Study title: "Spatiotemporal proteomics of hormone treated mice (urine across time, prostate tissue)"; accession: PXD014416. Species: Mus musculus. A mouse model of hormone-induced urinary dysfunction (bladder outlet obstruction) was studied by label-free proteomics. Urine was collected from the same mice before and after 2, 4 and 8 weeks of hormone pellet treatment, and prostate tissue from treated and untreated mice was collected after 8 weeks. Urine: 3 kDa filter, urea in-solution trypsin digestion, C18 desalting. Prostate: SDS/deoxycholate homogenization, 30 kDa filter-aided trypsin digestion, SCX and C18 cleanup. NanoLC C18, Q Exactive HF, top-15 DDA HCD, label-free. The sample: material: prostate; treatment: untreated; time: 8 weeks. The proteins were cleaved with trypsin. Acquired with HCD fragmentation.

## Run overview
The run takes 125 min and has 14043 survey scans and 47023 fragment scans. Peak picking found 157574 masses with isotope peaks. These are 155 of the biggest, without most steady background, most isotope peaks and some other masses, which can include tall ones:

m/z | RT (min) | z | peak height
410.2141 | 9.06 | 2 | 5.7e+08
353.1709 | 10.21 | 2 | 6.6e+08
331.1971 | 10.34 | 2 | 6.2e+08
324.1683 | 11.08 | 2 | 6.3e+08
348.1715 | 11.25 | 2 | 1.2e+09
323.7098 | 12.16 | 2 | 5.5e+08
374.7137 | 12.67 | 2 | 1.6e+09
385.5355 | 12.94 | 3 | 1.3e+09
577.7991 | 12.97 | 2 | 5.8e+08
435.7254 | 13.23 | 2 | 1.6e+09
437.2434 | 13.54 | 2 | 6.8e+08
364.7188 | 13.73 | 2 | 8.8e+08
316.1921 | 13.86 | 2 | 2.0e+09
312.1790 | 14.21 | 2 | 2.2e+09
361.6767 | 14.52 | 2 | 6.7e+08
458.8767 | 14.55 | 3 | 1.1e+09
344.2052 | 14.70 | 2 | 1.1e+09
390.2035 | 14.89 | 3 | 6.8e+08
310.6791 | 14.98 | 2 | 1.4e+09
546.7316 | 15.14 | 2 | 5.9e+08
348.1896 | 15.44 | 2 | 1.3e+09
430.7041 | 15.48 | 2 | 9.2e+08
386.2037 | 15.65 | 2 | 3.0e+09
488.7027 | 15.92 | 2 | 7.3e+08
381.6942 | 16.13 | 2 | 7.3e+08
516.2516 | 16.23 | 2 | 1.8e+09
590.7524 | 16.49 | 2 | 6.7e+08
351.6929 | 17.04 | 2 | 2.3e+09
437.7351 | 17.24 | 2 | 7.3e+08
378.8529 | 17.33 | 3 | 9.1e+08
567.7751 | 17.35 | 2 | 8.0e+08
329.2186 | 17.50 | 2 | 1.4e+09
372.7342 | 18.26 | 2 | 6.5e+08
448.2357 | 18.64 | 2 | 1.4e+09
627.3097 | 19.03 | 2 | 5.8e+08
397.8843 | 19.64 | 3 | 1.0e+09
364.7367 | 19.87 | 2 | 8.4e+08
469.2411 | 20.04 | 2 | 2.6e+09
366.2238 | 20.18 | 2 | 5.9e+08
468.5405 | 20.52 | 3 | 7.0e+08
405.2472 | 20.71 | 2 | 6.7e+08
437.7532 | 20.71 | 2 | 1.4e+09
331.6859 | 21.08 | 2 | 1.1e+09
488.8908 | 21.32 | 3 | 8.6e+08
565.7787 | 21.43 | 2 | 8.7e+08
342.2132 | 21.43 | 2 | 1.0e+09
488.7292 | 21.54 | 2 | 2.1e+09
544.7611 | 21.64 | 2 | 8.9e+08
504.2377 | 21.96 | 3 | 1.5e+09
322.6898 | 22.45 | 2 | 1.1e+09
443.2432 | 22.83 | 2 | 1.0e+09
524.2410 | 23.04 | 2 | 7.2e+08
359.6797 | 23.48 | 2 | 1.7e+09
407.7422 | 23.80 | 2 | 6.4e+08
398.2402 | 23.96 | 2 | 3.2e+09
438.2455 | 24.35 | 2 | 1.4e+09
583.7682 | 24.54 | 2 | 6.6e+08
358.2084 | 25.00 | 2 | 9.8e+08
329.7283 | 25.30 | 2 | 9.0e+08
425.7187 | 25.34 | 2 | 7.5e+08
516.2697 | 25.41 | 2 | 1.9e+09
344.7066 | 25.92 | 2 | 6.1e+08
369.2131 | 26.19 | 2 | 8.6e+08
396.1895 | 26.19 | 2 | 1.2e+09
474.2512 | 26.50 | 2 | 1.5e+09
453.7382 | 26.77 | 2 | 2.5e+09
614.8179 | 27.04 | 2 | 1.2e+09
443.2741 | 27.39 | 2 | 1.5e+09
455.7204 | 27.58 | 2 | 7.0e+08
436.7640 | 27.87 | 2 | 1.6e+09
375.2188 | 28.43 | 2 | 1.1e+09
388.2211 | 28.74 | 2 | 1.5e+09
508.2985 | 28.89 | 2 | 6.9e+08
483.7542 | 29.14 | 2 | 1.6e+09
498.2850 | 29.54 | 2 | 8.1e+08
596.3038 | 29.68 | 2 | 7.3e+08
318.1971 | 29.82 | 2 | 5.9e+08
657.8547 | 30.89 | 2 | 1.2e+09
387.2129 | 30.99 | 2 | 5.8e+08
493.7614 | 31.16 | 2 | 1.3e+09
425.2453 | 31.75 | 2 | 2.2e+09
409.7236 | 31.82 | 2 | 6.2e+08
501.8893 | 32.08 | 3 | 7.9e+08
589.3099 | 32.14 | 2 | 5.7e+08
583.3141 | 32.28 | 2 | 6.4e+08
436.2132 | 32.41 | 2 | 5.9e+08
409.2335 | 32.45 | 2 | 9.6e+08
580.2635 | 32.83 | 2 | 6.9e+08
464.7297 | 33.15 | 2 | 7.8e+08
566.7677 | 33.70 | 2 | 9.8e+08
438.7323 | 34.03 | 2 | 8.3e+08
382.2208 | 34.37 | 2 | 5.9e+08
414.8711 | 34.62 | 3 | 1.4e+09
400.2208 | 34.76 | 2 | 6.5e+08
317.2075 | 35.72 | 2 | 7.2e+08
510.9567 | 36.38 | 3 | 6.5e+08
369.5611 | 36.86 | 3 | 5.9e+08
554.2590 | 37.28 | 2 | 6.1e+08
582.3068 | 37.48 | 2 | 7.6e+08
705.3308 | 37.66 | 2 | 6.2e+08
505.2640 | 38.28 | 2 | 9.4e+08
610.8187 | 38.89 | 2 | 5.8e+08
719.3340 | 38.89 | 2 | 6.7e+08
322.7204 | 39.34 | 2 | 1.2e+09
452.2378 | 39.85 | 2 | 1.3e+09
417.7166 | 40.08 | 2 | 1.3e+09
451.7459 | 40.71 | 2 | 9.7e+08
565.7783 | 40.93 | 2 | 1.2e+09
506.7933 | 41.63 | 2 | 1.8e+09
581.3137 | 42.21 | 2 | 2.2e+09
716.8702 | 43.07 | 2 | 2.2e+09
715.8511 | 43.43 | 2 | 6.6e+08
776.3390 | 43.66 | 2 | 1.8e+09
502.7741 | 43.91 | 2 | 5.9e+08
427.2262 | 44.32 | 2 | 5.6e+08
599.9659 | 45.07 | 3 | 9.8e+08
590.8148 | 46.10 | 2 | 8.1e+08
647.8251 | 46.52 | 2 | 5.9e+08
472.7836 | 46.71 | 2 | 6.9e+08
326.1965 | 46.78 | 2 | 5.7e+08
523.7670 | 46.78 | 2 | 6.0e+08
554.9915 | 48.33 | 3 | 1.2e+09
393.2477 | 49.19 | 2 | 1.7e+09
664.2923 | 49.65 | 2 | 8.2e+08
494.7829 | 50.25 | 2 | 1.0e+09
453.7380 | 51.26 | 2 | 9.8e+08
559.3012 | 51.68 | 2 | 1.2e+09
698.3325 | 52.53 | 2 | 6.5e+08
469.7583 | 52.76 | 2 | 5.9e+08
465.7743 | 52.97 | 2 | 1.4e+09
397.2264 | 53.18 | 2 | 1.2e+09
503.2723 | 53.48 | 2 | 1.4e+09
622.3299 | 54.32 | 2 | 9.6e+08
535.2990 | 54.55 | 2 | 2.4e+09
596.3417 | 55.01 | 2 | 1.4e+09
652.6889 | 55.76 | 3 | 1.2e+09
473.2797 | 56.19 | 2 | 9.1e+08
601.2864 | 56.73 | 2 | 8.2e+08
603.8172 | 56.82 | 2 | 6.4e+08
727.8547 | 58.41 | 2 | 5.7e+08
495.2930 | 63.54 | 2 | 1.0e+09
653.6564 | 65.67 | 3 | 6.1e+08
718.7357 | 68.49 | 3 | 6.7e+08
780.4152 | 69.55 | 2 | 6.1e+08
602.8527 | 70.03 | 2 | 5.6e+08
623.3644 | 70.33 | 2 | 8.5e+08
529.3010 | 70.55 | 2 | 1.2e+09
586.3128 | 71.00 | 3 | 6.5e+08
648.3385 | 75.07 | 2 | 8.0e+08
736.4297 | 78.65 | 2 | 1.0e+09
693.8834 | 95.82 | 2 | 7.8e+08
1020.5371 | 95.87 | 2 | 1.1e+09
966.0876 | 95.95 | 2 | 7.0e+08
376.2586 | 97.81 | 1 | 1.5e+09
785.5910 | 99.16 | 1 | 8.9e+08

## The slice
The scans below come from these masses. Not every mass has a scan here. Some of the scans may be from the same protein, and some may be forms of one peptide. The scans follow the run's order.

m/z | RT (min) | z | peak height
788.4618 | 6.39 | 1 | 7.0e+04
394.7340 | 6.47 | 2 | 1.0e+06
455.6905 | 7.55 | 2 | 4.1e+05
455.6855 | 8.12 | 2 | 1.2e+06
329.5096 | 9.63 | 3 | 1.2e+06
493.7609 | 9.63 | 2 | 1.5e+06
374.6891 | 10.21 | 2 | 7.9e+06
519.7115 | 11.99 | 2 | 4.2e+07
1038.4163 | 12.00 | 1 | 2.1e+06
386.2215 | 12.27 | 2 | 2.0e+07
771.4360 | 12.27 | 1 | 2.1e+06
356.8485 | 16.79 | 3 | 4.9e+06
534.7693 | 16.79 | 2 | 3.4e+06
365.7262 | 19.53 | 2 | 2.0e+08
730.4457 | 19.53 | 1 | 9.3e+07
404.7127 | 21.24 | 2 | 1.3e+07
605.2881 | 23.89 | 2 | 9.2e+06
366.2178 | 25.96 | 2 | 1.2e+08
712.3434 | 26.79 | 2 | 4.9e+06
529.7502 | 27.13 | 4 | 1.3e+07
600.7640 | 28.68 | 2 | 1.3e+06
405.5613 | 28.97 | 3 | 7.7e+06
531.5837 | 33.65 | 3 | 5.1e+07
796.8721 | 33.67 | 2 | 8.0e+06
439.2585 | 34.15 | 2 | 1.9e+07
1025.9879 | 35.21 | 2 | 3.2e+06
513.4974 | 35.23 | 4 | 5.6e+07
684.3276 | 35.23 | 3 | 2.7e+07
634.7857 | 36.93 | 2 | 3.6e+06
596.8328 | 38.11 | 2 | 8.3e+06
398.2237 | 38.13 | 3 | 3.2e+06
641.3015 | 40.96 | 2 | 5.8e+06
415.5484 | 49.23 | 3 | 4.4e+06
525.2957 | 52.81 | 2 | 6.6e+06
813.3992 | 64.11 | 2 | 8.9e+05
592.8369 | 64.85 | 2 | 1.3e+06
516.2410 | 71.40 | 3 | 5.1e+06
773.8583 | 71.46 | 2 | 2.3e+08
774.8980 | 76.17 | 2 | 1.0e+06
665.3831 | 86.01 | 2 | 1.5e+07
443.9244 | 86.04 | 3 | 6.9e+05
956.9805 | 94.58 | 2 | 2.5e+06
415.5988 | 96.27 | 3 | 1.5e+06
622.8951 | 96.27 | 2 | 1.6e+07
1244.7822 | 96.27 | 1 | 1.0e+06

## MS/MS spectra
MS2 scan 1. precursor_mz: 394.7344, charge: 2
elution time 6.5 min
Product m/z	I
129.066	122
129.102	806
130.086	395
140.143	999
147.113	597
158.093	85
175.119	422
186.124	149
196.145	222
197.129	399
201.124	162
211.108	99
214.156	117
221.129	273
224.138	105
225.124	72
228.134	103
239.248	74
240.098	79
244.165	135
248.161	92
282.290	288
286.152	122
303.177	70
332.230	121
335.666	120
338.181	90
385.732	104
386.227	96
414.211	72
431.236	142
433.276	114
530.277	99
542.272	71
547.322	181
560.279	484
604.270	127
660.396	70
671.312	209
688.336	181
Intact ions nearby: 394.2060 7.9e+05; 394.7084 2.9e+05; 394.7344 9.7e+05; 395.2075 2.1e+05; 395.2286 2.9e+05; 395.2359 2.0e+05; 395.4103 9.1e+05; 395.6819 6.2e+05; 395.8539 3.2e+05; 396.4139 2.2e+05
Fragment matches:
| m/z | ion |
|---|---|
| 147.113 | y1+ |
| 332.230 | y3+ |
| 433.276 | y4+ |
| 547.322 | y5+ |
| 660.396 | y6+ |
| 129.102 | y1-H2O+ |
| 130.086 | y1-NH3+ |
| 224.138 | b2-H2O+ |
| 225.124 | b2-NH3+ |
| 338.181 | b3-H2O+ |
| 214.156 | a2+ |
| 385.732 | precursor-H2O++ |
| 386.227 | precursor-NH3++ |
Leading candidate: QLNTGKK (prob. 0.99)

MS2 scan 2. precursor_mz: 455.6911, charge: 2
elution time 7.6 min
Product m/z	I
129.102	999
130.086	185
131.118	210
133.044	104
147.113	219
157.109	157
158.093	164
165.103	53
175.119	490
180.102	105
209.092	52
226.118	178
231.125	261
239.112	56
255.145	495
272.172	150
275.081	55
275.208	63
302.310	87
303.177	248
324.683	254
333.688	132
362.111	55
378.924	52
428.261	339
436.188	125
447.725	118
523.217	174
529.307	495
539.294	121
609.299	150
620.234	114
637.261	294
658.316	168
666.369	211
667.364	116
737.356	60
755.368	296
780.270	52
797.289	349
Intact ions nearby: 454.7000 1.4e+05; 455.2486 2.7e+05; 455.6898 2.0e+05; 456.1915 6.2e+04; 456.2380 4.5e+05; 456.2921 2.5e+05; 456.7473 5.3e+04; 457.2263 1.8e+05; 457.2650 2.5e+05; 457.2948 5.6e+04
Fragment matches:
| m/z | ion |
|---|---|
| 147.113 | y1+ |
| 436.188 | y3+ |
| 523.217 | y4+ |
| 637.261 | y5+ |
| 797.289 | y6+ |
| 129.102 | y1-H2O+ |
| 130.086 | y1-NH3+ |
| 620.234 | y5-NH3+ |
| 780.270 | y6-NH3+ |
| 133.044 | immonium C(cam) |
Leading candidate: IC(+57.02)NSC(+57.02)EK (prob. 0.99)

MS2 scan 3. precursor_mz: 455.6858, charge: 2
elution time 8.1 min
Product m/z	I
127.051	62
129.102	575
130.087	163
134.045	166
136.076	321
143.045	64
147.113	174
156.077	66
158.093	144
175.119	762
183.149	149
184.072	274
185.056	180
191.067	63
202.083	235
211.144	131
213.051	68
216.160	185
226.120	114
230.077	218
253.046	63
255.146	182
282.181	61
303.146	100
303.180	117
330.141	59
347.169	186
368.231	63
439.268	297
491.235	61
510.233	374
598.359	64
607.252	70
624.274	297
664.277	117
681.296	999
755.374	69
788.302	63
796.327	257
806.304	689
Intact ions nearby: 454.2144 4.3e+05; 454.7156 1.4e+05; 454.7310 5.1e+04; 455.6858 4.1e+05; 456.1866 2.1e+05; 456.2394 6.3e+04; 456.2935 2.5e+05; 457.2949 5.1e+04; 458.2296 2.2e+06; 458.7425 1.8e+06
Fragment matches:
| m/z | ion |
|---|---|
| 134.045 | y1+ |
| 191.067 | y2+ |
| 347.169 | y3+ |
| 510.233 | y4+ |
| 624.274 | y5+ |
| 681.296 | y6+ |
| 796.327 | y7+ |
| 230.077 | b2+ |
| 330.141 | y3-NH3+ |
| 607.252 | y5-NH3+ |
| 664.277 | y6-NH3+ |
| 213.051 | b2-NH3+ |
| 202.083 | a2+ |
| 491.235 | GNYR internal |
| 136.076 | immonium Y |
Leading candidate: NDGNYRGD (prob. 0.99)

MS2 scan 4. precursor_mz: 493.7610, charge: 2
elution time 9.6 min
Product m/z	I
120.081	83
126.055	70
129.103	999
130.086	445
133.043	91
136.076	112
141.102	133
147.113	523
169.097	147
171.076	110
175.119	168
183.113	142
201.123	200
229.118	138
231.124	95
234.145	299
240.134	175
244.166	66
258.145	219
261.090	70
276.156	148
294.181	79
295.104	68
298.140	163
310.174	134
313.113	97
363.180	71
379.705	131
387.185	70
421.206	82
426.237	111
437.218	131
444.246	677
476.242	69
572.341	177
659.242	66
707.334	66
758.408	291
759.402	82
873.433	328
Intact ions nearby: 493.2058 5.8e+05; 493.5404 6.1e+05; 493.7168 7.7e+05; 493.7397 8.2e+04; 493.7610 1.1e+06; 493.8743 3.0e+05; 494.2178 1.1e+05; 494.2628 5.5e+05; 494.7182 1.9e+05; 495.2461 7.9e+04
Fragment matches:
| m/z | ion |
|---|---|
| 147.113 | y1+ |
| 276.156 | y2+ |
| 444.246 | y4+ |
| 572.341 | y5+ |
| 758.408 | y7+ |
| 379.705 | y7++ |
| 873.433 | y8+ |
| 437.218 | y8++ |
| 229.118 | b2+ |
| 129.103 | y1-H2O+ |
| 130.086 | y1-NH3+ |
| 426.237 | y4-H2O+ |
| 201.123 | a2+ |
| 258.145 | a3+ |
| 141.102 | PA-CO internal |
| 169.097 | PA internal |
| 298.140 | PAE internal |
Leading candidate: LDGEKPAEK (prob. 0.99)

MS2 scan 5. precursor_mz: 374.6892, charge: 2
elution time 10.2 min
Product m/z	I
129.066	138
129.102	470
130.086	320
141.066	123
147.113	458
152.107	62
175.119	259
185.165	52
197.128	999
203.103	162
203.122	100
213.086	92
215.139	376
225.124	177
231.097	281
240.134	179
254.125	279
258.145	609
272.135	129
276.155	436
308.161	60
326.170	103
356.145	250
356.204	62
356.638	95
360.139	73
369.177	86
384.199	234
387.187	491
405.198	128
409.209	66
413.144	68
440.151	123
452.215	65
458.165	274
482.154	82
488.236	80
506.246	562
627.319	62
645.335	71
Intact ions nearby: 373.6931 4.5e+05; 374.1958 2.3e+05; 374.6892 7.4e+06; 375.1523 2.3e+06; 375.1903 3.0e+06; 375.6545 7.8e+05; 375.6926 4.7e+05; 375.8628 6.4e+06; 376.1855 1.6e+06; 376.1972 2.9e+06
Fragment matches: no ion series assigned
Leading candidate: unassigned

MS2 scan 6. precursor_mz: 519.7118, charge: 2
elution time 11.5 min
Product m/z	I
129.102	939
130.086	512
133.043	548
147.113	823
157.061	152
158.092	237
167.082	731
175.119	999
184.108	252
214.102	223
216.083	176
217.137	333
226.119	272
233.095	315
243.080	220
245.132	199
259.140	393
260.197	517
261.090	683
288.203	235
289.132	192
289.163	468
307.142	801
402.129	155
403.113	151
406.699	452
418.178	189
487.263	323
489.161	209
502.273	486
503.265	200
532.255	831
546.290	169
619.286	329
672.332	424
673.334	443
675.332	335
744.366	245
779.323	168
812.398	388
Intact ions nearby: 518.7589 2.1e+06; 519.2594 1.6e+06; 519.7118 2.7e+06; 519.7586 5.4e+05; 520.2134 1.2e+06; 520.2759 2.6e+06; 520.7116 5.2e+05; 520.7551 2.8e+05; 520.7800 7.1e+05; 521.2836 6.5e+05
Fragment matches:
| m/z | ion |
|---|---|
| 147.113 | y1+ |
| 307.142 | y2+ |
| 532.255 | y4+ |
| 619.286 | y5+ |
| 779.323 | y6+ |
| 129.102 | y1-H2O+ |
| 130.086 | y1-NH3+ |
| 289.132 | y2-H2O+ |
| 418.178 | y3-NH3+ |
| 243.080 | b2-NH3+ |
| 402.129 | b3-H2O+ |
| 403.113 | b3-NH3+ |
| 489.161 | b4-H2O+ |
| 133.043 | immonium C(cam) |
Leading candidate: QMC(+57.02)SPQC(+57.02)K (prob. 0.99)

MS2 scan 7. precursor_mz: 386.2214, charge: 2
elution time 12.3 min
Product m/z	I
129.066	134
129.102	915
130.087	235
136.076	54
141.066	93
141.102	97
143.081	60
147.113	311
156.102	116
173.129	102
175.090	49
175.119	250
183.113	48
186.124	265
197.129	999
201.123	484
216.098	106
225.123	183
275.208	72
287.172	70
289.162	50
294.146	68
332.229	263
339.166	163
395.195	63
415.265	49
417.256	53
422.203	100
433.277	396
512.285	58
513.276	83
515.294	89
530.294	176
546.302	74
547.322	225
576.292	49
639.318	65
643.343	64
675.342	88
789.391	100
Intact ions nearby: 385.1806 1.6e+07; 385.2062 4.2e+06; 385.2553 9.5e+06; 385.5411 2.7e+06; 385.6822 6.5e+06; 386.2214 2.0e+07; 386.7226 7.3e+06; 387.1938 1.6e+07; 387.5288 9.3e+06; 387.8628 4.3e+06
Compared with scan 1, this peptide measures about 17.03 Da lighter. Shared peaks include that scan's y1+, y3+, y4+ and y5+.
Fragment matches:
| m/z | ion |
|---|---|
| 147.113 | y1+ |
| 275.208 | y2+ |
| 332.229 | y3+ |
| 433.277 | y4+ |
| 547.322 | y5+ |
| 225.123 | b2+ |
| 339.166 | b3+ |
| 129.102 | y1-H2O+ |
| 130.087 | y1-NH3+ |
| 415.265 | y4-H2O+ |
| 530.294 | y5-NH3+ |
| 422.203 | b4-H2O+ |
| 197.129 | a2+ |
| 186.124 | GK internal |
| 216.098 | NT internal |
| 287.172 | TGK internal |
Leading candidate: (-17.03)-QLNTGKK (prob. 0.99)

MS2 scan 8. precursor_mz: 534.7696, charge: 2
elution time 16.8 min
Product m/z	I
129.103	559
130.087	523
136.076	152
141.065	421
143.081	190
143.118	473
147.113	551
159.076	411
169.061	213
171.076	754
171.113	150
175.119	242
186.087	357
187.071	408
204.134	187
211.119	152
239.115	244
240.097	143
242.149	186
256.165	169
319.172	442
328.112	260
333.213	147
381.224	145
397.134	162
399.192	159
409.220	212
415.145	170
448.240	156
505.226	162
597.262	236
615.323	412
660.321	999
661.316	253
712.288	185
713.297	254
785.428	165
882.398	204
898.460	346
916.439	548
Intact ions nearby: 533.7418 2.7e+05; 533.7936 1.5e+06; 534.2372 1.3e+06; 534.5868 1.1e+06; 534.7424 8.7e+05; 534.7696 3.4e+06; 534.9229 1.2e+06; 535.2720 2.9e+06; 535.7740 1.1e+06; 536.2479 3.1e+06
Fragment matches:
| m/z | ion |
|---|---|
| 147.113 | y1+ |
| 333.213 | y3+ |
| 448.240 | y4+ |
| 660.321 | y6+ |
| 399.192 | y7++ |
| 171.113 | b2+ |
| 409.220 | b4+ |
| 129.103 | y1-H2O+ |
| 130.087 | y1-NH3+ |
| 143.118 | a2+ |
| 381.224 | a4+ |
| 328.112 | PDD internal |
| 415.145 | PDDS internal |
Leading candidate: GLTHPDDSVK (prob. 0.99)

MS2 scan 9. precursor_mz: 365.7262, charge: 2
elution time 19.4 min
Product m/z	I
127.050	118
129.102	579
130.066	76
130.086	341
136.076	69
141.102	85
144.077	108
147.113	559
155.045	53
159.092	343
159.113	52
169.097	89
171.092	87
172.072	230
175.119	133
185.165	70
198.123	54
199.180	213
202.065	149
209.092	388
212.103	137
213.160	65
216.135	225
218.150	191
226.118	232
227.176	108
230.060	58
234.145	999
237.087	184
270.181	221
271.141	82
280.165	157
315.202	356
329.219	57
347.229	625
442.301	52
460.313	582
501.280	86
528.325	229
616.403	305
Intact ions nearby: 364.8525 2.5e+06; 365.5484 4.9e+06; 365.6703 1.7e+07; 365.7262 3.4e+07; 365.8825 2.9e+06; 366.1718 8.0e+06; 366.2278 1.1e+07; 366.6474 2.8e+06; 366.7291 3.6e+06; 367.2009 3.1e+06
Fragment matches:
| m/z | ion |
|---|---|
| 147.113 | y1+ |
| 234.145 | y2+ |
| 347.229 | y3+ |
| 460.313 | y4+ |
| 616.403 | y6+ |
| 172.072 | b2+ |
| 271.141 | b3+ |
| 129.102 | y1-H2O+ |
| 130.086 | y1-NH3+ |
| 216.135 | y2-H2O+ |
| 329.219 | y3-H2O+ |
| 442.301 | y4-H2O+ |
| 155.045 | b2-NH3+ |
| 144.077 | a2+ |
| 185.165 | VI-CO internal |
| 199.180 | IL-CO internal |
| 213.160 | VI internal |
| 227.176 | IL internal |
| 270.181 | GVI internal |
Leading candidate: NGVILSK (prob. 0.99)

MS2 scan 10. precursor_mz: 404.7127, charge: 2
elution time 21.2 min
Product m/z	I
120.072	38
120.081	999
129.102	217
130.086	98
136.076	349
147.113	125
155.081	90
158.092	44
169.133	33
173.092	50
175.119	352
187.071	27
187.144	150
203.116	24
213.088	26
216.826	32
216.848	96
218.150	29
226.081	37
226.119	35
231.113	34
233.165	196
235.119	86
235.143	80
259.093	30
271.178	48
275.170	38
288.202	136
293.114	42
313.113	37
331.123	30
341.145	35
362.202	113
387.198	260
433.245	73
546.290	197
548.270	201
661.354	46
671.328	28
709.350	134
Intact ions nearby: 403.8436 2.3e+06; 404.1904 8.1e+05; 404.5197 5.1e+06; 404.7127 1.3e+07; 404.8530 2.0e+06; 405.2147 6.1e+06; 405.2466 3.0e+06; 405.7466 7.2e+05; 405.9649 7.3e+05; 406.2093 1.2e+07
Fragment matches:
| m/z | ion |
|---|---|
| 147.113 | y1+ |
| 218.150 | y2+ |
| 275.170 | y3+ |
| 362.202 | y4+ |
| 433.245 | y5+ |
| 548.270 | y6+ |
| 661.354 | y7+ |
| 129.102 | y1-H2O+ |
| 130.086 | y1-NH3+ |
| 173.092 | y4-NH3++ |
| 233.165 | a2+ |
| 187.071 | DA internal |
| 331.123 | DASG internal |
| 120.081 | immonium F |
Leading candidate: FLDASGAK (prob. 0.99)

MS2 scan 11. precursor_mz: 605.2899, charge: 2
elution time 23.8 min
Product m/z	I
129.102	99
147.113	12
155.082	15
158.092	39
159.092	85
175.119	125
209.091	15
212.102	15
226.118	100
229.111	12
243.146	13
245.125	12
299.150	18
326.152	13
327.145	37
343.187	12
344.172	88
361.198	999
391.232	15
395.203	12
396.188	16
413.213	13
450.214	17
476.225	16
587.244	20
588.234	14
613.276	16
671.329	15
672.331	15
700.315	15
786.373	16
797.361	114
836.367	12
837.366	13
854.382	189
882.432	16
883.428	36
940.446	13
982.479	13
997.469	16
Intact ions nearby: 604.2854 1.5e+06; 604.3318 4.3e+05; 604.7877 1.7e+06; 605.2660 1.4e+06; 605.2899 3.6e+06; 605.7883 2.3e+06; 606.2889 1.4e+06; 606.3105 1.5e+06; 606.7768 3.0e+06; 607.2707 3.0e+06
Fragment matches:
| m/z | ion |
|---|---|
| 175.119 | y1+ |
| 450.214 | y4+ |
| 613.276 | y5+ |
| 700.315 | y6+ |
| 797.361 | y7+ |
| 854.382 | y8+ |
| 982.479 | y9+ |
| 413.213 | b4+ |
| 299.150 | b6++ |
| 158.092 | y1-NH3+ |
| 245.125 | y2-NH3+ |
| 836.367 | y8-H2O+ |
| 395.203 | b4-H2O+ |
| 396.188 | b4-NH3+ |
Leading candidate: (+42.01)-ANKGPSYGMSR (prob. 0.99)

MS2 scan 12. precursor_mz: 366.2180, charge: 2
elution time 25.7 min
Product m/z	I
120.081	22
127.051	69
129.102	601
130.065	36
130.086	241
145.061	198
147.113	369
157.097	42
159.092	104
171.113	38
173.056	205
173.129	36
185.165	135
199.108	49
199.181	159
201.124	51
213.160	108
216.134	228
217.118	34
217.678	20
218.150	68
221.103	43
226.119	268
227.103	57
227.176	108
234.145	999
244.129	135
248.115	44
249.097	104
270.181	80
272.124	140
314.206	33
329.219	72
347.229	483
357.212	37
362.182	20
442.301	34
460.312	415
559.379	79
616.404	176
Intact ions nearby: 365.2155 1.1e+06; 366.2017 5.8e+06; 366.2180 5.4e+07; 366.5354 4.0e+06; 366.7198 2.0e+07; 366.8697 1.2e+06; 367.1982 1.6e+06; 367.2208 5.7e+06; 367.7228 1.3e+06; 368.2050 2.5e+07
Against scan 9, this peptide measures about 0.98 Da heavier. Shared peaks include scan 9's y1+, y2+, y3+, y4+ and y6+. Shifted by that mass: that scan's b2+ to 173.056, b3+ to 272.124.
Fragment matches:
| m/z | ion |
|---|---|
| 147.113 | y1+ |
| 234.145 | y2+ |
| 347.229 | y3+ |
| 460.312 | y4+ |
| 559.379 | y5+ |
| 616.404 | y6+ |
| 173.056 | b2+ |
| 272.124 | b3+ |
| 129.102 | y1-H2O+ |
| 130.086 | y1-NH3+ |
| 216.134 | y2-H2O+ |
| 217.118 | y2-NH3+ |
| 329.219 | y3-H2O+ |
| 442.301 | y4-H2O+ |
| 145.061 | a2+ |
| 244.129 | a3+ |
| 357.212 | precursor-H2O++ |
| 157.097 | GV internal |
| 173.129 | LS-CO internal |
| 185.165 | VI-CO internal |
| 199.181 | IL-CO internal |
| 201.124 | LS internal |
| 213.160 | VI internal |
| 227.176 | IL internal |
| 270.181 | GVI internal |
| 314.206 | ILS internal |
Leading candidate: N(+0.98)GVILSK (prob. 0.99)

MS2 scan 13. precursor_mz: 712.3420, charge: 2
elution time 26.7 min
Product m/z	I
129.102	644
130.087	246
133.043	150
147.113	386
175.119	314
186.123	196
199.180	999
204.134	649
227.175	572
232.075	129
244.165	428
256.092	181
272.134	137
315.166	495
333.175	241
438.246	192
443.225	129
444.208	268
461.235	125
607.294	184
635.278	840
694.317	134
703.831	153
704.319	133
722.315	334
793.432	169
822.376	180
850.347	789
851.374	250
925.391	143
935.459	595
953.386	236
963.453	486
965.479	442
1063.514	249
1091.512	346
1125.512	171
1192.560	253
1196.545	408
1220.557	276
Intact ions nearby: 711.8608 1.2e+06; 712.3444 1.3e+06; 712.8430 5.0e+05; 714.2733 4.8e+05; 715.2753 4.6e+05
Fragment matches:
| m/z | ion |
|---|---|
| 147.113 | y1+ |
| 204.134 | y2+ |
| 333.175 | y3+ |
| 461.235 | y4+ |
| 272.134 | b2+ |
| 635.278 | b5+ |
| 722.315 | b6+ |
| 963.453 | b8+ |
| 1091.512 | b9+ |
| 1220.557 | b10+ |
| 129.102 | y1-H2O+ |
| 130.087 | y1-NH3+ |
| 186.123 | y2-H2O+ |
| 315.166 | y3-H2O+ |
| 443.225 | y4-H2O+ |
| 444.208 | y4-NH3+ |
| 694.317 | a6+ |
| 935.459 | a8+ |
| 1063.514 | a9+ |
| 1192.560 | a10+ |
| 703.831 | precursor-NH3++ |
Leading candidate: RDFTDSQLQEGK (prob. 0.99)
Another precursor seems to contribute: IIAC(+57.02)DGGGGALGHPK, 2+, precursor 711.86. Ions: b2+ 227.175, y2+ 244.165, y4+ 438.246, y9+ 793.432, y11+ 965.479, y12+ 1125.512, y13+ 1196.545

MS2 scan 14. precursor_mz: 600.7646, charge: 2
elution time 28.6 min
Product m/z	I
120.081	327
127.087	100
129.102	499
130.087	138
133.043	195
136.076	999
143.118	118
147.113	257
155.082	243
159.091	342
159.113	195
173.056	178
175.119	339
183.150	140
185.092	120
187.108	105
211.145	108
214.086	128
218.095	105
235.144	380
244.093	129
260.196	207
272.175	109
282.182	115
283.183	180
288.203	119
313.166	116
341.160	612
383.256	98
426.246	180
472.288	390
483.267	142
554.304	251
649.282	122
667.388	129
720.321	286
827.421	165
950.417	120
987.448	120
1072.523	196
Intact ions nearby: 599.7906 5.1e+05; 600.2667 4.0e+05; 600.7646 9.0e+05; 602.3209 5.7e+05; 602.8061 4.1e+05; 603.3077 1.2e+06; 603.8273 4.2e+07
Fragment matches:
| m/z | ion |
|---|---|
| 175.119 | y1+ |
| 272.175 | y2+ |
| 426.246 | y4+ |
| 483.267 | y5+ |
| 554.304 | y6+ |
| 667.388 | y7+ |
| 827.421 | y8+ |
| 987.448 | y9+ |
| 185.092 | a2+ |
| 133.043 | immonium C(cam) |
Leading candidate: DPC(+57.02)C(+57.02)LAGPGPR picked at isotope +1 (prob. 0.90)

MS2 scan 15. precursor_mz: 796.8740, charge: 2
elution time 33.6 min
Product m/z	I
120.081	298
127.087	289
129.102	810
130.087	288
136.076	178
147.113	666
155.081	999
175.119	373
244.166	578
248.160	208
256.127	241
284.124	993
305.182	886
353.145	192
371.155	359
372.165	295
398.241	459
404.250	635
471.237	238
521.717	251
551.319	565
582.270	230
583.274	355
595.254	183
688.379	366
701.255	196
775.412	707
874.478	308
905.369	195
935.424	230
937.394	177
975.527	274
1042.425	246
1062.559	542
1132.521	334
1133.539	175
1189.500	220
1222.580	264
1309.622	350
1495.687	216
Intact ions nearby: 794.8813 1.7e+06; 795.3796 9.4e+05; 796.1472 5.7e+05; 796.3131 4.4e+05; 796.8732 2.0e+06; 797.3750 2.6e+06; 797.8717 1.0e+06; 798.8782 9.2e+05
Fragment matches:
| m/z | ion |
|---|---|
| 147.113 | y1+ |
| 248.160 | y2+ |
| 305.182 | y3+ |
| 404.250 | y4+ |
| 551.319 | y5+ |
| 688.379 | y6+ |
| 775.412 | y7+ |
| 874.478 | y8+ |
| 975.527 | y9+ |
| 1062.559 | y10+ |
| 1222.580 | y11+ |
| 1309.622 | y12+ |
| 1495.687 | y14+ |
| 155.081 | b2+ |
| 284.124 | b3+ |
| 371.155 | b4+ |
| 905.369 | b9+ |
| 1042.425 | b10+ |
| 521.717 | b10++ |
| 1189.500 | b11+ |
| 595.254 | b11++ |
| 129.102 | y1-H2O+ |
| 130.087 | y1-NH3+ |
| 353.145 | b4-H2O+ |
| 701.255 | b7-H2O+ |
| 127.087 | a2+ |
| 256.127 | a3+ |
| 372.165 | SHF internal |
| 471.237 | VSHF internal |
| 120.081 | immonium F |
Leading candidate: PGESC(+57.02)STVSHFVGTK (prob. 0.99)

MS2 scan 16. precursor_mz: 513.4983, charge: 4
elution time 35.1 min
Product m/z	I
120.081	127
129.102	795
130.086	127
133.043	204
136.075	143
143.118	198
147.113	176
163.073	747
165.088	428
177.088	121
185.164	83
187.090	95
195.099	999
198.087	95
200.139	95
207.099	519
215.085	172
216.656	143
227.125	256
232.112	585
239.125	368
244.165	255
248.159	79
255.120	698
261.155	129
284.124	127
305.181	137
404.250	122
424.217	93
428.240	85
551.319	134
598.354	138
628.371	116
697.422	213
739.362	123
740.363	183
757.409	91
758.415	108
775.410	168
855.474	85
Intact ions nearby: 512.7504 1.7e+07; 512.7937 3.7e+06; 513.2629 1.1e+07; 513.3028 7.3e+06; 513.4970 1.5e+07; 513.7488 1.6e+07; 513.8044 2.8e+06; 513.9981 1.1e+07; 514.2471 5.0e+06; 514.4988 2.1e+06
Compared with scan 15, this peptide measures about 458.23 Da heavier. The peaks in common include that scan's y1+, y2+, y3+, y4+, y5+ and y7+.
Fragment matches:
| m/z | ion |
|---|---|
| 147.113 | y1+ |
| 248.159 | y2+ |
| 305.181 | y3+ |
| 404.250 | y4+ |
| 551.319 | y5+ |
| 775.410 | y7+ |
| 129.102 | y1-H2O+ |
| 130.086 | y1-NH3+ |
| 133.043 | a1+ |
| 232.112 | a2+ |
| 284.124 | PGE internal |
| 120.081 | immonium F |
Leading candidate: C(+57.02)VAKPGESC(+57.02)STVSHFVGTK (prob. 0.90)

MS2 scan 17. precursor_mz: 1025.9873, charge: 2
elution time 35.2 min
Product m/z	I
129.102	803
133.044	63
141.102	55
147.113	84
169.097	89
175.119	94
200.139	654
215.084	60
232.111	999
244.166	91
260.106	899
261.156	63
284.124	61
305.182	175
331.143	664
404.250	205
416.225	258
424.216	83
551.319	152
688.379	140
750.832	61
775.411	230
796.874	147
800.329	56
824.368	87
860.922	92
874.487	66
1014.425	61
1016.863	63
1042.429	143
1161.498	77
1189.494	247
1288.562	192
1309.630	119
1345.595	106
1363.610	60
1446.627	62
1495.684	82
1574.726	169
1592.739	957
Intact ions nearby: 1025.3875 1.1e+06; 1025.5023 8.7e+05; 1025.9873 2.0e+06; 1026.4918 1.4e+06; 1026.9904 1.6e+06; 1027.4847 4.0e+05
Same neutral mass as scan 16, at another charge and at about the same time. The peaks in common include scan 16's y1+, y3+, y4+, y5+ and y7+.
Fragment matches:
| m/z | ion |
|---|---|
| 147.113 | y1+ |
| 305.182 | y3+ |
| 404.250 | y4+ |
| 551.319 | y5+ |
| 688.379 | y6+ |
| 775.411 | y7+ |
| 874.487 | y8+ |
| 1309.630 | y12+ |
| 1495.684 | y14+ |
| 1592.739 | y15+ |
| 796.874 | y15++ |
| 860.922 | y16++ |
| 260.106 | b2+ |
| 331.143 | b3+ |
| 1363.610 | b13+ |
| 750.832 | b14++ |
| 824.368 | b15++ |
| 129.102 | y1-H2O+ |
| 1574.726 | y15-H2O+ |
| 1345.595 | b13-H2O+ |
| 133.044 | a1+ |
| 232.111 | a2+ |
| 200.139 | AK internal |
| 284.124 | PGE internal |
Leading candidate: C(+57.02)VAKPGESC(+57.02)STVSHFVGTK (prob. 0.99)

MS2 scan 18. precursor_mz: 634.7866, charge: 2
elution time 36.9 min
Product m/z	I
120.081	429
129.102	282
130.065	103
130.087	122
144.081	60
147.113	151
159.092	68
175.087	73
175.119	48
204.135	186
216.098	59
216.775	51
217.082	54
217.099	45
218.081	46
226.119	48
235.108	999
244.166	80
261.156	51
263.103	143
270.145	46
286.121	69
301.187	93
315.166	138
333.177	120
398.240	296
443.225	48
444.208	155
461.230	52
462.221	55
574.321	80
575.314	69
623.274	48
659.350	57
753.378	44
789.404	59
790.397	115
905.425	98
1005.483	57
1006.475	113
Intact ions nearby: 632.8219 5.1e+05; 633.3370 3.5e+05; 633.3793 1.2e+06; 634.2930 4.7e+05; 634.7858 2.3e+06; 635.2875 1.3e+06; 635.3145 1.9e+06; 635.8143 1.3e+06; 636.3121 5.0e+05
Compared with scan 13, the neutral mass is about 155.11 Da lighter. Shared peaks include scan 13's y1+, y2+, y3+ and y4+.
Fragment matches:
| m/z | ion |
|---|---|
| 147.113 | y1+ |
| 204.135 | y2+ |
| 333.177 | y3+ |
| 461.230 | y4+ |
| 574.321 | y5+ |
| 790.397 | y7+ |
| 905.425 | y8+ |
| 1006.475 | y9+ |
| 263.103 | b2+ |
| 129.102 | y1-H2O+ |
| 130.087 | y1-NH3+ |
| 315.166 | y3-H2O+ |
| 443.225 | y4-H2O+ |
| 444.208 | y4-NH3+ |
| 235.108 | a2+ |
| 217.082 | TD internal |
| 120.081 | immonium F |
Leading candidate: DFTDSQ(+0.98)LQEGK (prob. 0.85); DFTDSQLQ(+0.98)EGK (prob. 0.10)

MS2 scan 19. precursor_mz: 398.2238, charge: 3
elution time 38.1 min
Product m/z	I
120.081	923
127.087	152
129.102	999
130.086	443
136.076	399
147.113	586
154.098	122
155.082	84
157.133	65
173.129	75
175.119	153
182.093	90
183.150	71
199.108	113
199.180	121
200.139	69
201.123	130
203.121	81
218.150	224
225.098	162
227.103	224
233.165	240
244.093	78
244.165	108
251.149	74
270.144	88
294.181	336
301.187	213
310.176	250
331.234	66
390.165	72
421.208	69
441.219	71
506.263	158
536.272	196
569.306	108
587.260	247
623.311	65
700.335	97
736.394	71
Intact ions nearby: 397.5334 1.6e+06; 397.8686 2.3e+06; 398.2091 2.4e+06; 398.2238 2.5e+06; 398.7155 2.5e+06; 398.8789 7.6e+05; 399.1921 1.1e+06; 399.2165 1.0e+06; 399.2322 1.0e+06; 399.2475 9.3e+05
Fragment matches:
| m/z | ion |
|---|---|
| 147.113 | y1+ |
| 218.150 | y2+ |
| 331.234 | y3+ |
| 506.263 | b4+ |
| 310.176 | b5++ |
| 129.102 | y1-H2O+ |
| 130.086 | y1-NH3+ |
| 200.139 | y2-H2O+ |
| 201.123 | y2-NH3+ |
| 136.076 | immonium Y |
Leading candidate: KVYDLNEIAK (prob. 0.99)

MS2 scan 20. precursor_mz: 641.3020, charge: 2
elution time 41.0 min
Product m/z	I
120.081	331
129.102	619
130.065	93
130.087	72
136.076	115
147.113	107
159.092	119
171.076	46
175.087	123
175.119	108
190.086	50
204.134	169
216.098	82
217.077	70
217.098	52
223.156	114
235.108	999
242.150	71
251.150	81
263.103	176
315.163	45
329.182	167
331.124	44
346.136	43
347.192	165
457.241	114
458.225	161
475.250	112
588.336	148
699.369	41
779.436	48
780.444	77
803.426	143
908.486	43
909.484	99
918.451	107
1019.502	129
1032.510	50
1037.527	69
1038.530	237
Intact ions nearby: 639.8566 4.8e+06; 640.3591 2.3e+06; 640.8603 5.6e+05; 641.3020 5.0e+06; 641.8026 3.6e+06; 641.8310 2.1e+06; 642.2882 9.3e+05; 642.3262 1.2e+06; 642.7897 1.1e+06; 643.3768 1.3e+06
Against scan 18, the neutral mass is about 13.03 Da heavier. Shared peaks include scan 18's b2+, y1+ and y2+. Shifted by that mass: that scan's y7+ to 803.426, y8+ to 918.451, y9+ to 1019.502.
Fragment matches:
| m/z | ion |
|---|---|
| 147.113 | y1+ |
| 204.134 | y2+ |
| 347.192 | y3+ |
| 475.250 | y4+ |
| 588.336 | y5+ |
| 803.426 | y7+ |
| 918.451 | y8+ |
| 1019.502 | y9+ |
| 263.103 | b2+ |
| 129.102 | y1-H2O+ |
| 130.087 | y1-NH3+ |
| 329.182 | y3-H2O+ |
| 457.241 | y4-H2O+ |
| 458.225 | y4-NH3+ |
| 699.369 | y6-NH3+ |
| 346.136 | b3-H2O+ |
| 235.108 | a2+ |
| 216.098 | SQ internal |
| 242.150 | QL internal |
| 331.124 | DSQ internal |
| 120.081 | immonium F |
Leading candidate: DFTDSQLQE(+14.02)GK (prob. 0.90)

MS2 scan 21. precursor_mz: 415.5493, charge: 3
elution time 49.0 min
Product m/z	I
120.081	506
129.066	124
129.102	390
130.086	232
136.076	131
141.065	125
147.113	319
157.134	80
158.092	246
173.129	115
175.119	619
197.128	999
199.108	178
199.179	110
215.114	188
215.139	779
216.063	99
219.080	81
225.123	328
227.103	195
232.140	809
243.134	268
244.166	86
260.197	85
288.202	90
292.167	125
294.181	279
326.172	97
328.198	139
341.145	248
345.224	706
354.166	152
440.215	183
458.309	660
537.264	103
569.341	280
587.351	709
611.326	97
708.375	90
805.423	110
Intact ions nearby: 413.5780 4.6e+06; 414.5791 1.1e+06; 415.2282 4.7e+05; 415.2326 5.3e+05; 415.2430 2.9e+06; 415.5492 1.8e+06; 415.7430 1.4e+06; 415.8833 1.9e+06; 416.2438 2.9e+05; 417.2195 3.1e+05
Fragment matches:
| m/z | ion |
|---|---|
| 147.113 | y1+ |
| 294.181 | y2+ |
| 611.326 | y5+ |
| 708.375 | y6+ |
| 805.423 | y7+ |
| 197.128 | b2+ |
| 326.172 | b3+ |
| 440.215 | b4+ |
| 537.264 | b5+ |
| 129.102 | y1-H2O+ |
| 130.086 | y1-NH3+ |
| 341.145 | PEN internal |
| 120.081 | immonium F |
Leading candidate: VPENPPSMVFK (prob. 0.99)

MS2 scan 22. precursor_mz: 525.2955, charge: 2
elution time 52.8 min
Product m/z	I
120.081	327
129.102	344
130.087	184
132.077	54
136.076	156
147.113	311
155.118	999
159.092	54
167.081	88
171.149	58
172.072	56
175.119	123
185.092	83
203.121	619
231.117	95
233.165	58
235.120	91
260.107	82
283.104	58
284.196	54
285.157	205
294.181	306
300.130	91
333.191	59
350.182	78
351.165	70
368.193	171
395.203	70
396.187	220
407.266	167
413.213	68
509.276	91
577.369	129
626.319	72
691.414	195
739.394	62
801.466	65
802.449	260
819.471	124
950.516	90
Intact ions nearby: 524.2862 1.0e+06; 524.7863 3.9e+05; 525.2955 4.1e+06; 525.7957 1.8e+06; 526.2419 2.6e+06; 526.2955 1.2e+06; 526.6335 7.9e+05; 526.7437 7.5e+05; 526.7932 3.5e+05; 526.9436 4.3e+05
Fragment matches:
| m/z | ion |
|---|---|
| 147.113 | y1+ |
| 294.181 | y2+ |
| 407.266 | y3+ |
| 577.369 | y5+ |
| 691.414 | y6+ |
| 819.471 | y7+ |
| 950.516 | y8+ |
| 231.117 | b2+ |
| 129.102 | y1-H2O+ |
| 130.087 | y1-NH3+ |
| 802.449 | y7-NH3+ |
| 203.121 | a2+ |
| 172.072 | NG internal |
| 260.107 | MQ internal |
| 284.196 | GLL internal |
| 285.157 | NGL internal |
| 300.130 | QNG internal |
| 413.213 | QNGL internal |
| 120.081 | immonium F |
Leading candidate: VMQNGLLFK (prob. 0.99)

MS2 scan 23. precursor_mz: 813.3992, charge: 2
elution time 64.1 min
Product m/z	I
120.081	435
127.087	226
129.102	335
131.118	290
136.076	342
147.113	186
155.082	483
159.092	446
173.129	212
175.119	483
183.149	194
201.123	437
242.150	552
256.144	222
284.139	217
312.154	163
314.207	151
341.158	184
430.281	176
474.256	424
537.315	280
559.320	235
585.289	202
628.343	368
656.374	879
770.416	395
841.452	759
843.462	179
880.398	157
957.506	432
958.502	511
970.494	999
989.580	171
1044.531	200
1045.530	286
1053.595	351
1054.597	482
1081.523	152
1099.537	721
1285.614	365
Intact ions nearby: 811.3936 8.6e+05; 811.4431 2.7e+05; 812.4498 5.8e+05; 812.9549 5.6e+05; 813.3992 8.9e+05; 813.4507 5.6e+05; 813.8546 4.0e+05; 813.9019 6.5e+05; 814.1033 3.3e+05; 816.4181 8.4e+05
Fragment matches:
| m/z | ion |
|---|---|
| 175.119 | y1+ |
| 430.281 | y4+ |
| 559.320 | y5+ |
| 656.374 | y6+ |
| 770.416 | y7+ |
| 841.452 | y8+ |
| 970.494 | y9+ |
| 1099.537 | y10+ |
| 1285.614 | y11+ |
| 1081.523 | y10-H2O+ |
| 341.158 | GPW internal |
| 159.092 | immonium W |
Leading candidate: VSGPWEEANPEALAR (prob. 0.99)

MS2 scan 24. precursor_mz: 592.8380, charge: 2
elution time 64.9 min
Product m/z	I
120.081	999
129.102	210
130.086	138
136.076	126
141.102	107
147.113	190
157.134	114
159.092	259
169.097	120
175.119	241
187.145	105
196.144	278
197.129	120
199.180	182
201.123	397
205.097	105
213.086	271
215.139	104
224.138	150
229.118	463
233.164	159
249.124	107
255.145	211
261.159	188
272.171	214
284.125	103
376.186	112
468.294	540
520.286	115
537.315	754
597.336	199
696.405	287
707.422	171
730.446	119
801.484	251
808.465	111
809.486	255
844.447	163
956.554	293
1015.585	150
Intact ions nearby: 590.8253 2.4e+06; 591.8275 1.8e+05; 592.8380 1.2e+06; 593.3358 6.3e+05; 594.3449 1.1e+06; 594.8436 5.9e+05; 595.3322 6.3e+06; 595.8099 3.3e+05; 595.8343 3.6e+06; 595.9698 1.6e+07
Fragment matches:
| m/z | ion |
|---|---|
| 175.119 | y1+ |
| 272.171 | y2+ |
| 468.294 | y4+ |
| 597.336 | y5+ |
| 696.405 | y6+ |
| 809.486 | y7+ |
| 956.554 | y8+ |
| 229.118 | b2+ |
| 376.186 | b3+ |
| 255.145 | y2-NH3+ |
| 201.123 | a2+ |
| 197.129 | PV internal |
| 233.164 | FL-CO internal |
| 261.159 | FL internal |
| 120.081 | immonium F |
Leading candidate: VEFLVEPVPR (prob. 0.99)

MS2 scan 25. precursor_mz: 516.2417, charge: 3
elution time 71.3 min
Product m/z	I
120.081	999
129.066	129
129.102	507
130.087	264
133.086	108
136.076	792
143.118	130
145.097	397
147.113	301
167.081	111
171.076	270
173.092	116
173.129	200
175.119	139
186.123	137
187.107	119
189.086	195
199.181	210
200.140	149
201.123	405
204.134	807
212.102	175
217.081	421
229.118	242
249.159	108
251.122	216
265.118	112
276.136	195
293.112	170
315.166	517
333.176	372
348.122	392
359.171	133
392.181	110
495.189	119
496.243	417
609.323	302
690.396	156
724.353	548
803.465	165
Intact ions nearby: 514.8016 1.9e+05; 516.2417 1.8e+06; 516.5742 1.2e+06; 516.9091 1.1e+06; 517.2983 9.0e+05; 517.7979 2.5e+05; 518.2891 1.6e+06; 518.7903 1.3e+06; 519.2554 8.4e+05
Fragment matches:
| m/z | ion |
|---|---|
| 147.113 | y1+ |
| 204.134 | y2+ |
| 333.176 | y3+ |
| 496.243 | y4+ |
| 609.323 | y5+ |
| 724.353 | y6+ |
| 217.081 | b2+ |
| 348.122 | b3+ |
| 495.189 | b4+ |
| 129.102 | y1-H2O+ |
| 130.087 | y1-NH3+ |
| 186.123 | y2-H2O+ |
| 187.107 | y2-NH3+ |
| 315.166 | y3-H2O+ |
| 189.086 | a2+ |
| 173.129 | TV-CO internal |
| 201.123 | TV internal |
| 229.118 | DL internal |
| 265.118 | YE-CO internal |
| 276.136 | FQ internal |
| 293.112 | YE internal |
| 392.181 | DLY internal |
| 120.081 | immonium F |
| 136.076 | immonium Y |
Leading candidate: TDMFQTVDLYEGK (prob. 0.99)

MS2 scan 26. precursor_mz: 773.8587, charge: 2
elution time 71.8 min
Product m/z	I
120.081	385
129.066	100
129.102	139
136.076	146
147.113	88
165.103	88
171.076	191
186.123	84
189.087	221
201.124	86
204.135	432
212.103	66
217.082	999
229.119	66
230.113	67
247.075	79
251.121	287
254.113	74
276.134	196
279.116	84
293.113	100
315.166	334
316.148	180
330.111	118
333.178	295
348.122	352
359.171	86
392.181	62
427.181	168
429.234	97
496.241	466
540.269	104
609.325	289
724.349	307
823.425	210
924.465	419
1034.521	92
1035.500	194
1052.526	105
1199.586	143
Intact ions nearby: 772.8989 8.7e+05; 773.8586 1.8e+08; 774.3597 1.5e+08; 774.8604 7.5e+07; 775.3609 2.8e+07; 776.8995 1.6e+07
Same neutral mass as scan 25, in a different charge state. Recurring here: scan 25's b2+, b3+, y1+, y2+, y3+, y4+, y5+ and y6+.
Fragment matches:
| m/z | ion |
|---|---|
| 147.113 | y1+ |
| 204.135 | y2+ |
| 333.178 | y3+ |
| 496.241 | y4+ |
| 609.325 | y5+ |
| 724.349 | y6+ |
| 823.425 | y7+ |
| 924.465 | y8+ |
| 1052.526 | y9+ |
| 1199.586 | y10+ |
| 217.082 | b2+ |
| 348.122 | b3+ |
| 129.102 | y1-H2O+ |
| 186.123 | y2-H2O+ |
| 315.166 | y3-H2O+ |
| 316.148 | y3-NH3+ |
| 1034.521 | y9-H2O+ |
| 1035.500 | y9-NH3+ |
| 330.111 | b3-H2O+ |
| 189.087 | a2+ |
| 201.124 | TV internal |
| 212.103 | QT-H2O internal |
| 229.119 | DL internal |
| 230.113 | QT internal |
| 247.075 | DM internal |
| 251.121 | MF-CO internal |
| 276.134 | FQ internal |
| 279.116 | MF internal |
| 293.113 | YE internal |
| 392.181 | DLY internal |
| 429.234 | TVDL internal |
| 120.081 | immonium F |
| 136.076 | immonium Y |
Leading candidate: TDMFQTVDLYEGK (prob. 0.99)

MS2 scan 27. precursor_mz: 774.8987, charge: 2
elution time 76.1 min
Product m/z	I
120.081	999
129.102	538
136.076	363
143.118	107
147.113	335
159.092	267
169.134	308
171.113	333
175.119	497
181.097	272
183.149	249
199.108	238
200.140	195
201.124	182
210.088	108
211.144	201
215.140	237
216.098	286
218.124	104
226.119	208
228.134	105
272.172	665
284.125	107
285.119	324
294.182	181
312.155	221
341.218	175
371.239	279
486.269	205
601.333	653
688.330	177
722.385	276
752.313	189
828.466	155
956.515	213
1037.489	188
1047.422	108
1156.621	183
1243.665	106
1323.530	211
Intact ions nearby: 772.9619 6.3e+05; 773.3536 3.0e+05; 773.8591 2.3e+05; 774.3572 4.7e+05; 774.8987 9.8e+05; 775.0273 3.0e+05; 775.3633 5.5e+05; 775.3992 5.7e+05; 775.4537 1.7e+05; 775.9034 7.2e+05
Fragment matches:
| m/z | ion |
|---|---|
| 175.119 | y1+ |
| 601.333 | y5+ |
| 828.466 | y7+ |
| 956.515 | y8+ |
| 1156.621 | y10+ |
| 1243.665 | y11+ |
| 486.269 | y4-H2O+ |
| 722.385 | y13-H2O++ |
| 120.081 | immonium F |
Leading candidate: SAFSSLQNIPESLR (prob. 0.85); PTLSLATITDEEMK (prob. 0.05)

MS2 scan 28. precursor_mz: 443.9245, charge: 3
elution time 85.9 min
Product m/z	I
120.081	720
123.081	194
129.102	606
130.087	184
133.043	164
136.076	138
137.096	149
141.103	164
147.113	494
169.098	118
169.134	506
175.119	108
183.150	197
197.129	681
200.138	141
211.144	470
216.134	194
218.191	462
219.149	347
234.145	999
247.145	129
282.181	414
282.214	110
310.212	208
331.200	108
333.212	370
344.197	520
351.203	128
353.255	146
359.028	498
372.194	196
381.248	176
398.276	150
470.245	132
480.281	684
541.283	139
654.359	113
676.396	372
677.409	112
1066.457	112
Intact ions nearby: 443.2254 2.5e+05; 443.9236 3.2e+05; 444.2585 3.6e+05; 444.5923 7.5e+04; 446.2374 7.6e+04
Fragment matches:
| m/z | ion |
|---|---|
| 147.113 | y1+ |
| 234.145 | y2+ |
| 333.212 | y3+ |
| 480.281 | y4+ |
| 676.396 | y6+ |
| 169.098 | b2+ |
| 282.181 | b3+ |
| 381.248 | b4+ |
| 541.283 | b5+ |
| 654.359 | b6+ |
| 129.102 | y1-H2O+ |
| 130.087 | y1-NH3+ |
| 216.134 | y2-H2O+ |
| 141.103 | a2+ |
| 353.255 | a4+ |
| 169.134 | PV-CO internal |
| 183.150 | PL-CO internal |
| 197.129 | PV internal |
| 211.144 | PL internal |
| 219.149 | VF-CO internal |
| 247.145 | VF internal |
| 310.212 | PLV internal |
| 344.197 | PVF internal |
| 470.245 | PLVC(+57.02) internal |
| 120.081 | immonium F |
| 133.043 | immonium C(cam) |
Leading candidate: APLVC(+57.02)LPVFVSK (prob. 0.99)

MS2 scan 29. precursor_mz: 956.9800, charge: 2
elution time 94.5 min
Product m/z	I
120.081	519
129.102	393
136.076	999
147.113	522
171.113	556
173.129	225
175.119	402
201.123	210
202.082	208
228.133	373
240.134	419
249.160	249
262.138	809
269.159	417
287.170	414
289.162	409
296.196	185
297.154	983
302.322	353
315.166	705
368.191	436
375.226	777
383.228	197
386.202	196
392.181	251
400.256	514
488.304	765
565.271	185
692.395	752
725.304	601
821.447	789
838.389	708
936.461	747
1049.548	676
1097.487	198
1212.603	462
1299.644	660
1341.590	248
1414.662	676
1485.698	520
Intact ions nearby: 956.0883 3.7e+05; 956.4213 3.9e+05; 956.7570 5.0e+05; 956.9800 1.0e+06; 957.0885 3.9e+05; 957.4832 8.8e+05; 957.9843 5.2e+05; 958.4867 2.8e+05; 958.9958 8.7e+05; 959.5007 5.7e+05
Fragment matches:
| m/z | ion |
|---|---|
| 147.113 | y1+ |
| 262.138 | y2+ |
| 375.226 | y3+ |
| 488.304 | y4+ |
| 692.395 | y6+ |
| 821.447 | y7+ |
| 936.461 | y8+ |
| 1049.548 | y9+ |
| 1212.603 | y10+ |
| 1299.644 | y11+ |
| 1414.662 | y12+ |
| 1485.698 | y13+ |
| 171.113 | b2+ |
| 228.133 | b3+ |
| 315.166 | b4+ |
| 129.102 | y1-H2O+ |
| 297.154 | b4-H2O+ |
| 287.170 | a4+ |
| 173.129 | SL-CO internal |
| 201.123 | SL internal |
| 202.082 | GGS internal |
| 392.181 | YLD internal |
| 120.081 | immonium F |
| 136.076 | immonium Y |
Leading candidate: LGGSLADSYLDEGFLLDK (prob. 0.99)

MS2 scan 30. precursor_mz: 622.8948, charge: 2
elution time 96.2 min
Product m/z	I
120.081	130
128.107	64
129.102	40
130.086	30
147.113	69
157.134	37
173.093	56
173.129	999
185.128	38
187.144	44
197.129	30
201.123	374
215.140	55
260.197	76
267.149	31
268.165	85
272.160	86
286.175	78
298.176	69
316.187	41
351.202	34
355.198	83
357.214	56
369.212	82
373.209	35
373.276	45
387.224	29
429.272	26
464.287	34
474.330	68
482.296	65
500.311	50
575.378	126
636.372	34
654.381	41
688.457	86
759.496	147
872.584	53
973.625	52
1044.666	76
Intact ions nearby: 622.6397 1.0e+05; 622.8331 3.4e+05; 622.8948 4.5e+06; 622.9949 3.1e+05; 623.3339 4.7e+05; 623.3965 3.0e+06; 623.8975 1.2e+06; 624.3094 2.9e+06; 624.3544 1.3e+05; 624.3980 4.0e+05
Fragment matches:
| m/z | ion |
|---|---|
| 147.113 | y1+ |
| 260.197 | y2+ |
| 373.276 | y3+ |
| 474.330 | y4+ |
| 575.378 | y5+ |
| 688.457 | y6+ |
| 759.496 | y7+ |
| 872.584 | y8+ |
| 973.625 | y9+ |
| 1044.666 | y10+ |
| 201.123 | b2+ |
| 272.160 | b3+ |
| 373.209 | b4+ |
| 129.102 | y1-H2O+ |
| 130.086 | y1-NH3+ |
| 355.198 | b4-H2O+ |
| 173.129 | a2+ |
| 157.134 | IA-CO internal |
| 173.093 | AT internal |
| 185.128 | IA internal |
| 187.144 | TL-CO internal |
| 197.129 | TL-H2O internal |
| 215.140 | TL internal |
| 268.165 | IAT-H2O internal |
| 286.175 | IAT internal |
| 298.176 | ITT-H2O internal |
| 316.187 | ITT internal |
| 357.214 | ATLA internal |
| 387.224 | AITT internal |
| 429.272 | ITTL internal |
Leading candidate: SIATLAITTLLK (prob. 0.99)

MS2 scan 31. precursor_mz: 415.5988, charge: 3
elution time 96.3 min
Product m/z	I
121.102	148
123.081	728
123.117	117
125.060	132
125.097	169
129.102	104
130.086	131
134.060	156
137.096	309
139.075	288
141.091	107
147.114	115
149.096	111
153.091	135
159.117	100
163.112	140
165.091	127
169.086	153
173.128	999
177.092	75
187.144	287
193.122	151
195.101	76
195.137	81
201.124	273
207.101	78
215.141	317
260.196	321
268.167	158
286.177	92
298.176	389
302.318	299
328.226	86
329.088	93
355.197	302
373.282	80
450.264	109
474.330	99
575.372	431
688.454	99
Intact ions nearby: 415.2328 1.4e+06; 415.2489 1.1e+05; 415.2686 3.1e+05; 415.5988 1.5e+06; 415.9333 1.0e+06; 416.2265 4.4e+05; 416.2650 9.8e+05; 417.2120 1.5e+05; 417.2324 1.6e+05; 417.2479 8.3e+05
Same neutral mass as scan 30, at another charge and at about the same time. Recurring here: that scan's b2+, y1+, y2+, y3+, y4+, y5+ and y6+.
Fragment matches:
| m/z | ion |
|---|---|
| 147.114 | y1+ |
| 260.196 | y2+ |
| 373.282 | y3+ |
| 187.144 | y3++ |
| 474.330 | y4+ |
| 575.372 | y5+ |
| 688.454 | y6+ |
| 201.124 | b2+ |
| 129.102 | y1-H2O+ |
| 130.086 | y1-NH3+ |
| 355.197 | b4-H2O+ |
| 173.128 | a2+ |
| 268.167 | IAT-H2O internal |
| 286.177 | IAT internal |
| 328.226 | TLL internal |
Leading candidate: SIATLAITTLLK (prob. 0.99)

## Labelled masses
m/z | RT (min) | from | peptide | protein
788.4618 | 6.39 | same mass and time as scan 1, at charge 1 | QLNTGKK | Pate4
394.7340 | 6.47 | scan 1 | QLNTGKK | Pate4
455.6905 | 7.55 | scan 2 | IC(+57.02)NSC(+57.02)EK | Pate4
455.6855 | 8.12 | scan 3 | NDGNYRGD | Tagln
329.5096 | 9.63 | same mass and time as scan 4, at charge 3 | LDGEKPAEK | Rab27b
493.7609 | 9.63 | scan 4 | LDGEKPAEK | Rab27b
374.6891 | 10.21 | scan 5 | unassigned | -
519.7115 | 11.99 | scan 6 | QMC(+57.02)SPQC(+57.02)K | Pate4
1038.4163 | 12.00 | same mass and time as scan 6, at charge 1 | QMC(+57.02)SPQC(+57.02)K | Pate4
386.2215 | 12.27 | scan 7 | (-17.03)-QLNTGKK | Pate4
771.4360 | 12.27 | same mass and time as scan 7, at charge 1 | (-17.03)-QLNTGKK | Pate4
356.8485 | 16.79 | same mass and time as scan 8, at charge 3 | GLTHPDDSVK | Psmd5
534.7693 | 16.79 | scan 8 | GLTHPDDSVK | Psmd5
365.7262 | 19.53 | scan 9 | NGVILSK | Tagln
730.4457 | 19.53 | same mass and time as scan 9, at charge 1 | NGVILSK | Tagln
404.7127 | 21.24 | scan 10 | FLDASGAK | Bzw1
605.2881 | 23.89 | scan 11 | (+42.01)-ANKGPSYGMSR | Tagln
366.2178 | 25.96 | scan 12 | N(+0.98)GVILSK | Tagln
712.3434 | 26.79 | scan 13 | RDFTDSQLQEGK | Tagln
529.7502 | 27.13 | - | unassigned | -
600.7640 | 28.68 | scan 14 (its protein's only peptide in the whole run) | DPC(+57.02)C(+57.02)LAGPGPR picked at isotope +1 | Shroom3 (rests on one peptide)
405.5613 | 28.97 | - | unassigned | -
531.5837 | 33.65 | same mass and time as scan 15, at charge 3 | PGESC(+57.02)STVSHFVGTK | Pate4
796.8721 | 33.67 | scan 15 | PGESC(+57.02)STVSHFVGTK | Pate4
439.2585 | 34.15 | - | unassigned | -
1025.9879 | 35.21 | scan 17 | C(+57.02)VAKPGESC(+57.02)STVSHFVGTK | Pate4
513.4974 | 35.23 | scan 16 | C(+57.02)VAKPGESC(+57.02)STVSHFVGTK | Pate4
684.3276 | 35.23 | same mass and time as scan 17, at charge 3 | C(+57.02)VAKPGESC(+57.02)STVSHFVGTK | Pate4
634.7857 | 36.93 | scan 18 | DFTDSQ(+0.98)LQEGK (site uncertain) | Tagln
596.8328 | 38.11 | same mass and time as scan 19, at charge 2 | KVYDLNEIAK | Ester hydrolase C11orf54 homolog (Q91V76)
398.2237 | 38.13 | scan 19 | KVYDLNEIAK | Ester hydrolase C11orf54 homolog (Q91V76)
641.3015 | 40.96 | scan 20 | DFTDSQLQE(+14.02)GK | Tagln
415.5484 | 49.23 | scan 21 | VPENPPSMVFK | Tagln
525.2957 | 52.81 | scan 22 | VMQNGLLFK | Gpd1l
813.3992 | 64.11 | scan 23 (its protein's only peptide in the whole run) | VSGPWEEANPEALAR | Ltbp4 (rests on one peptide)
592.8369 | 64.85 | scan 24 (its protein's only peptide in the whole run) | VEFLVEPVPR | Engase (rests on one peptide)
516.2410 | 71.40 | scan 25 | TDMFQTVDLYEGK | Tagln
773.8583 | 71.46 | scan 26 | TDMFQTVDLYEGK | Tagln
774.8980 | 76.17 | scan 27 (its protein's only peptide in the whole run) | SAFSSLQNIPESLR | Shroom3 (rests on one peptide)
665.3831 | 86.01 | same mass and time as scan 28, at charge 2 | APLVC(+57.02)LPVFVSK | Ester hydrolase C11orf54 homolog (Q91V76)
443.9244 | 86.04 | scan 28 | APLVC(+57.02)LPVFVSK | Ester hydrolase C11orf54 homolog (Q91V76)
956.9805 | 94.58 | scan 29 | LGGSLADSYLDEGFLLDK | Cct2
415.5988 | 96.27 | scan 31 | SIATLAITTLLK | Copg1 (or a close relative)
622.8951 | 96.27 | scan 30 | SIATLAITTLLK | Copg1 (or a close relative)
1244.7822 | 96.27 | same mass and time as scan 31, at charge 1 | SIATLAITTLLK | Copg1 (or a close relative)

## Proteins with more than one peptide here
- Scans 1, 2, 6, 7, 15, 16 and 17: 5 peptides of Prostate and testis expressed protein 4 (Pate4, Q09098). These scans cover residues 25-31, 44-62, 68-75 and 78-84 of its 99 residues.
- Scans 3, 9, 11, 12, 13, 18, 20, 21, 25 and 26: 7 peptides of Transgelin (Tagln, P37804). These scans cover residues 2-12, 58-64, 79-89, 109-121, 141-148 and 161-172 of its 201 residues.
- Scans 14 and 27: 2 peptides of Protein Shroom3 (Shroom3, Q9QXN0). These scans cover residues 659-672 and 1264-1274 of its 1986 residues.
- Scans 19 and 28: 2 peptides of Ester hydrolase C11orf54 homolog (Q91V76). These scans cover residues 76-85 and 245-256 of its 315 residues.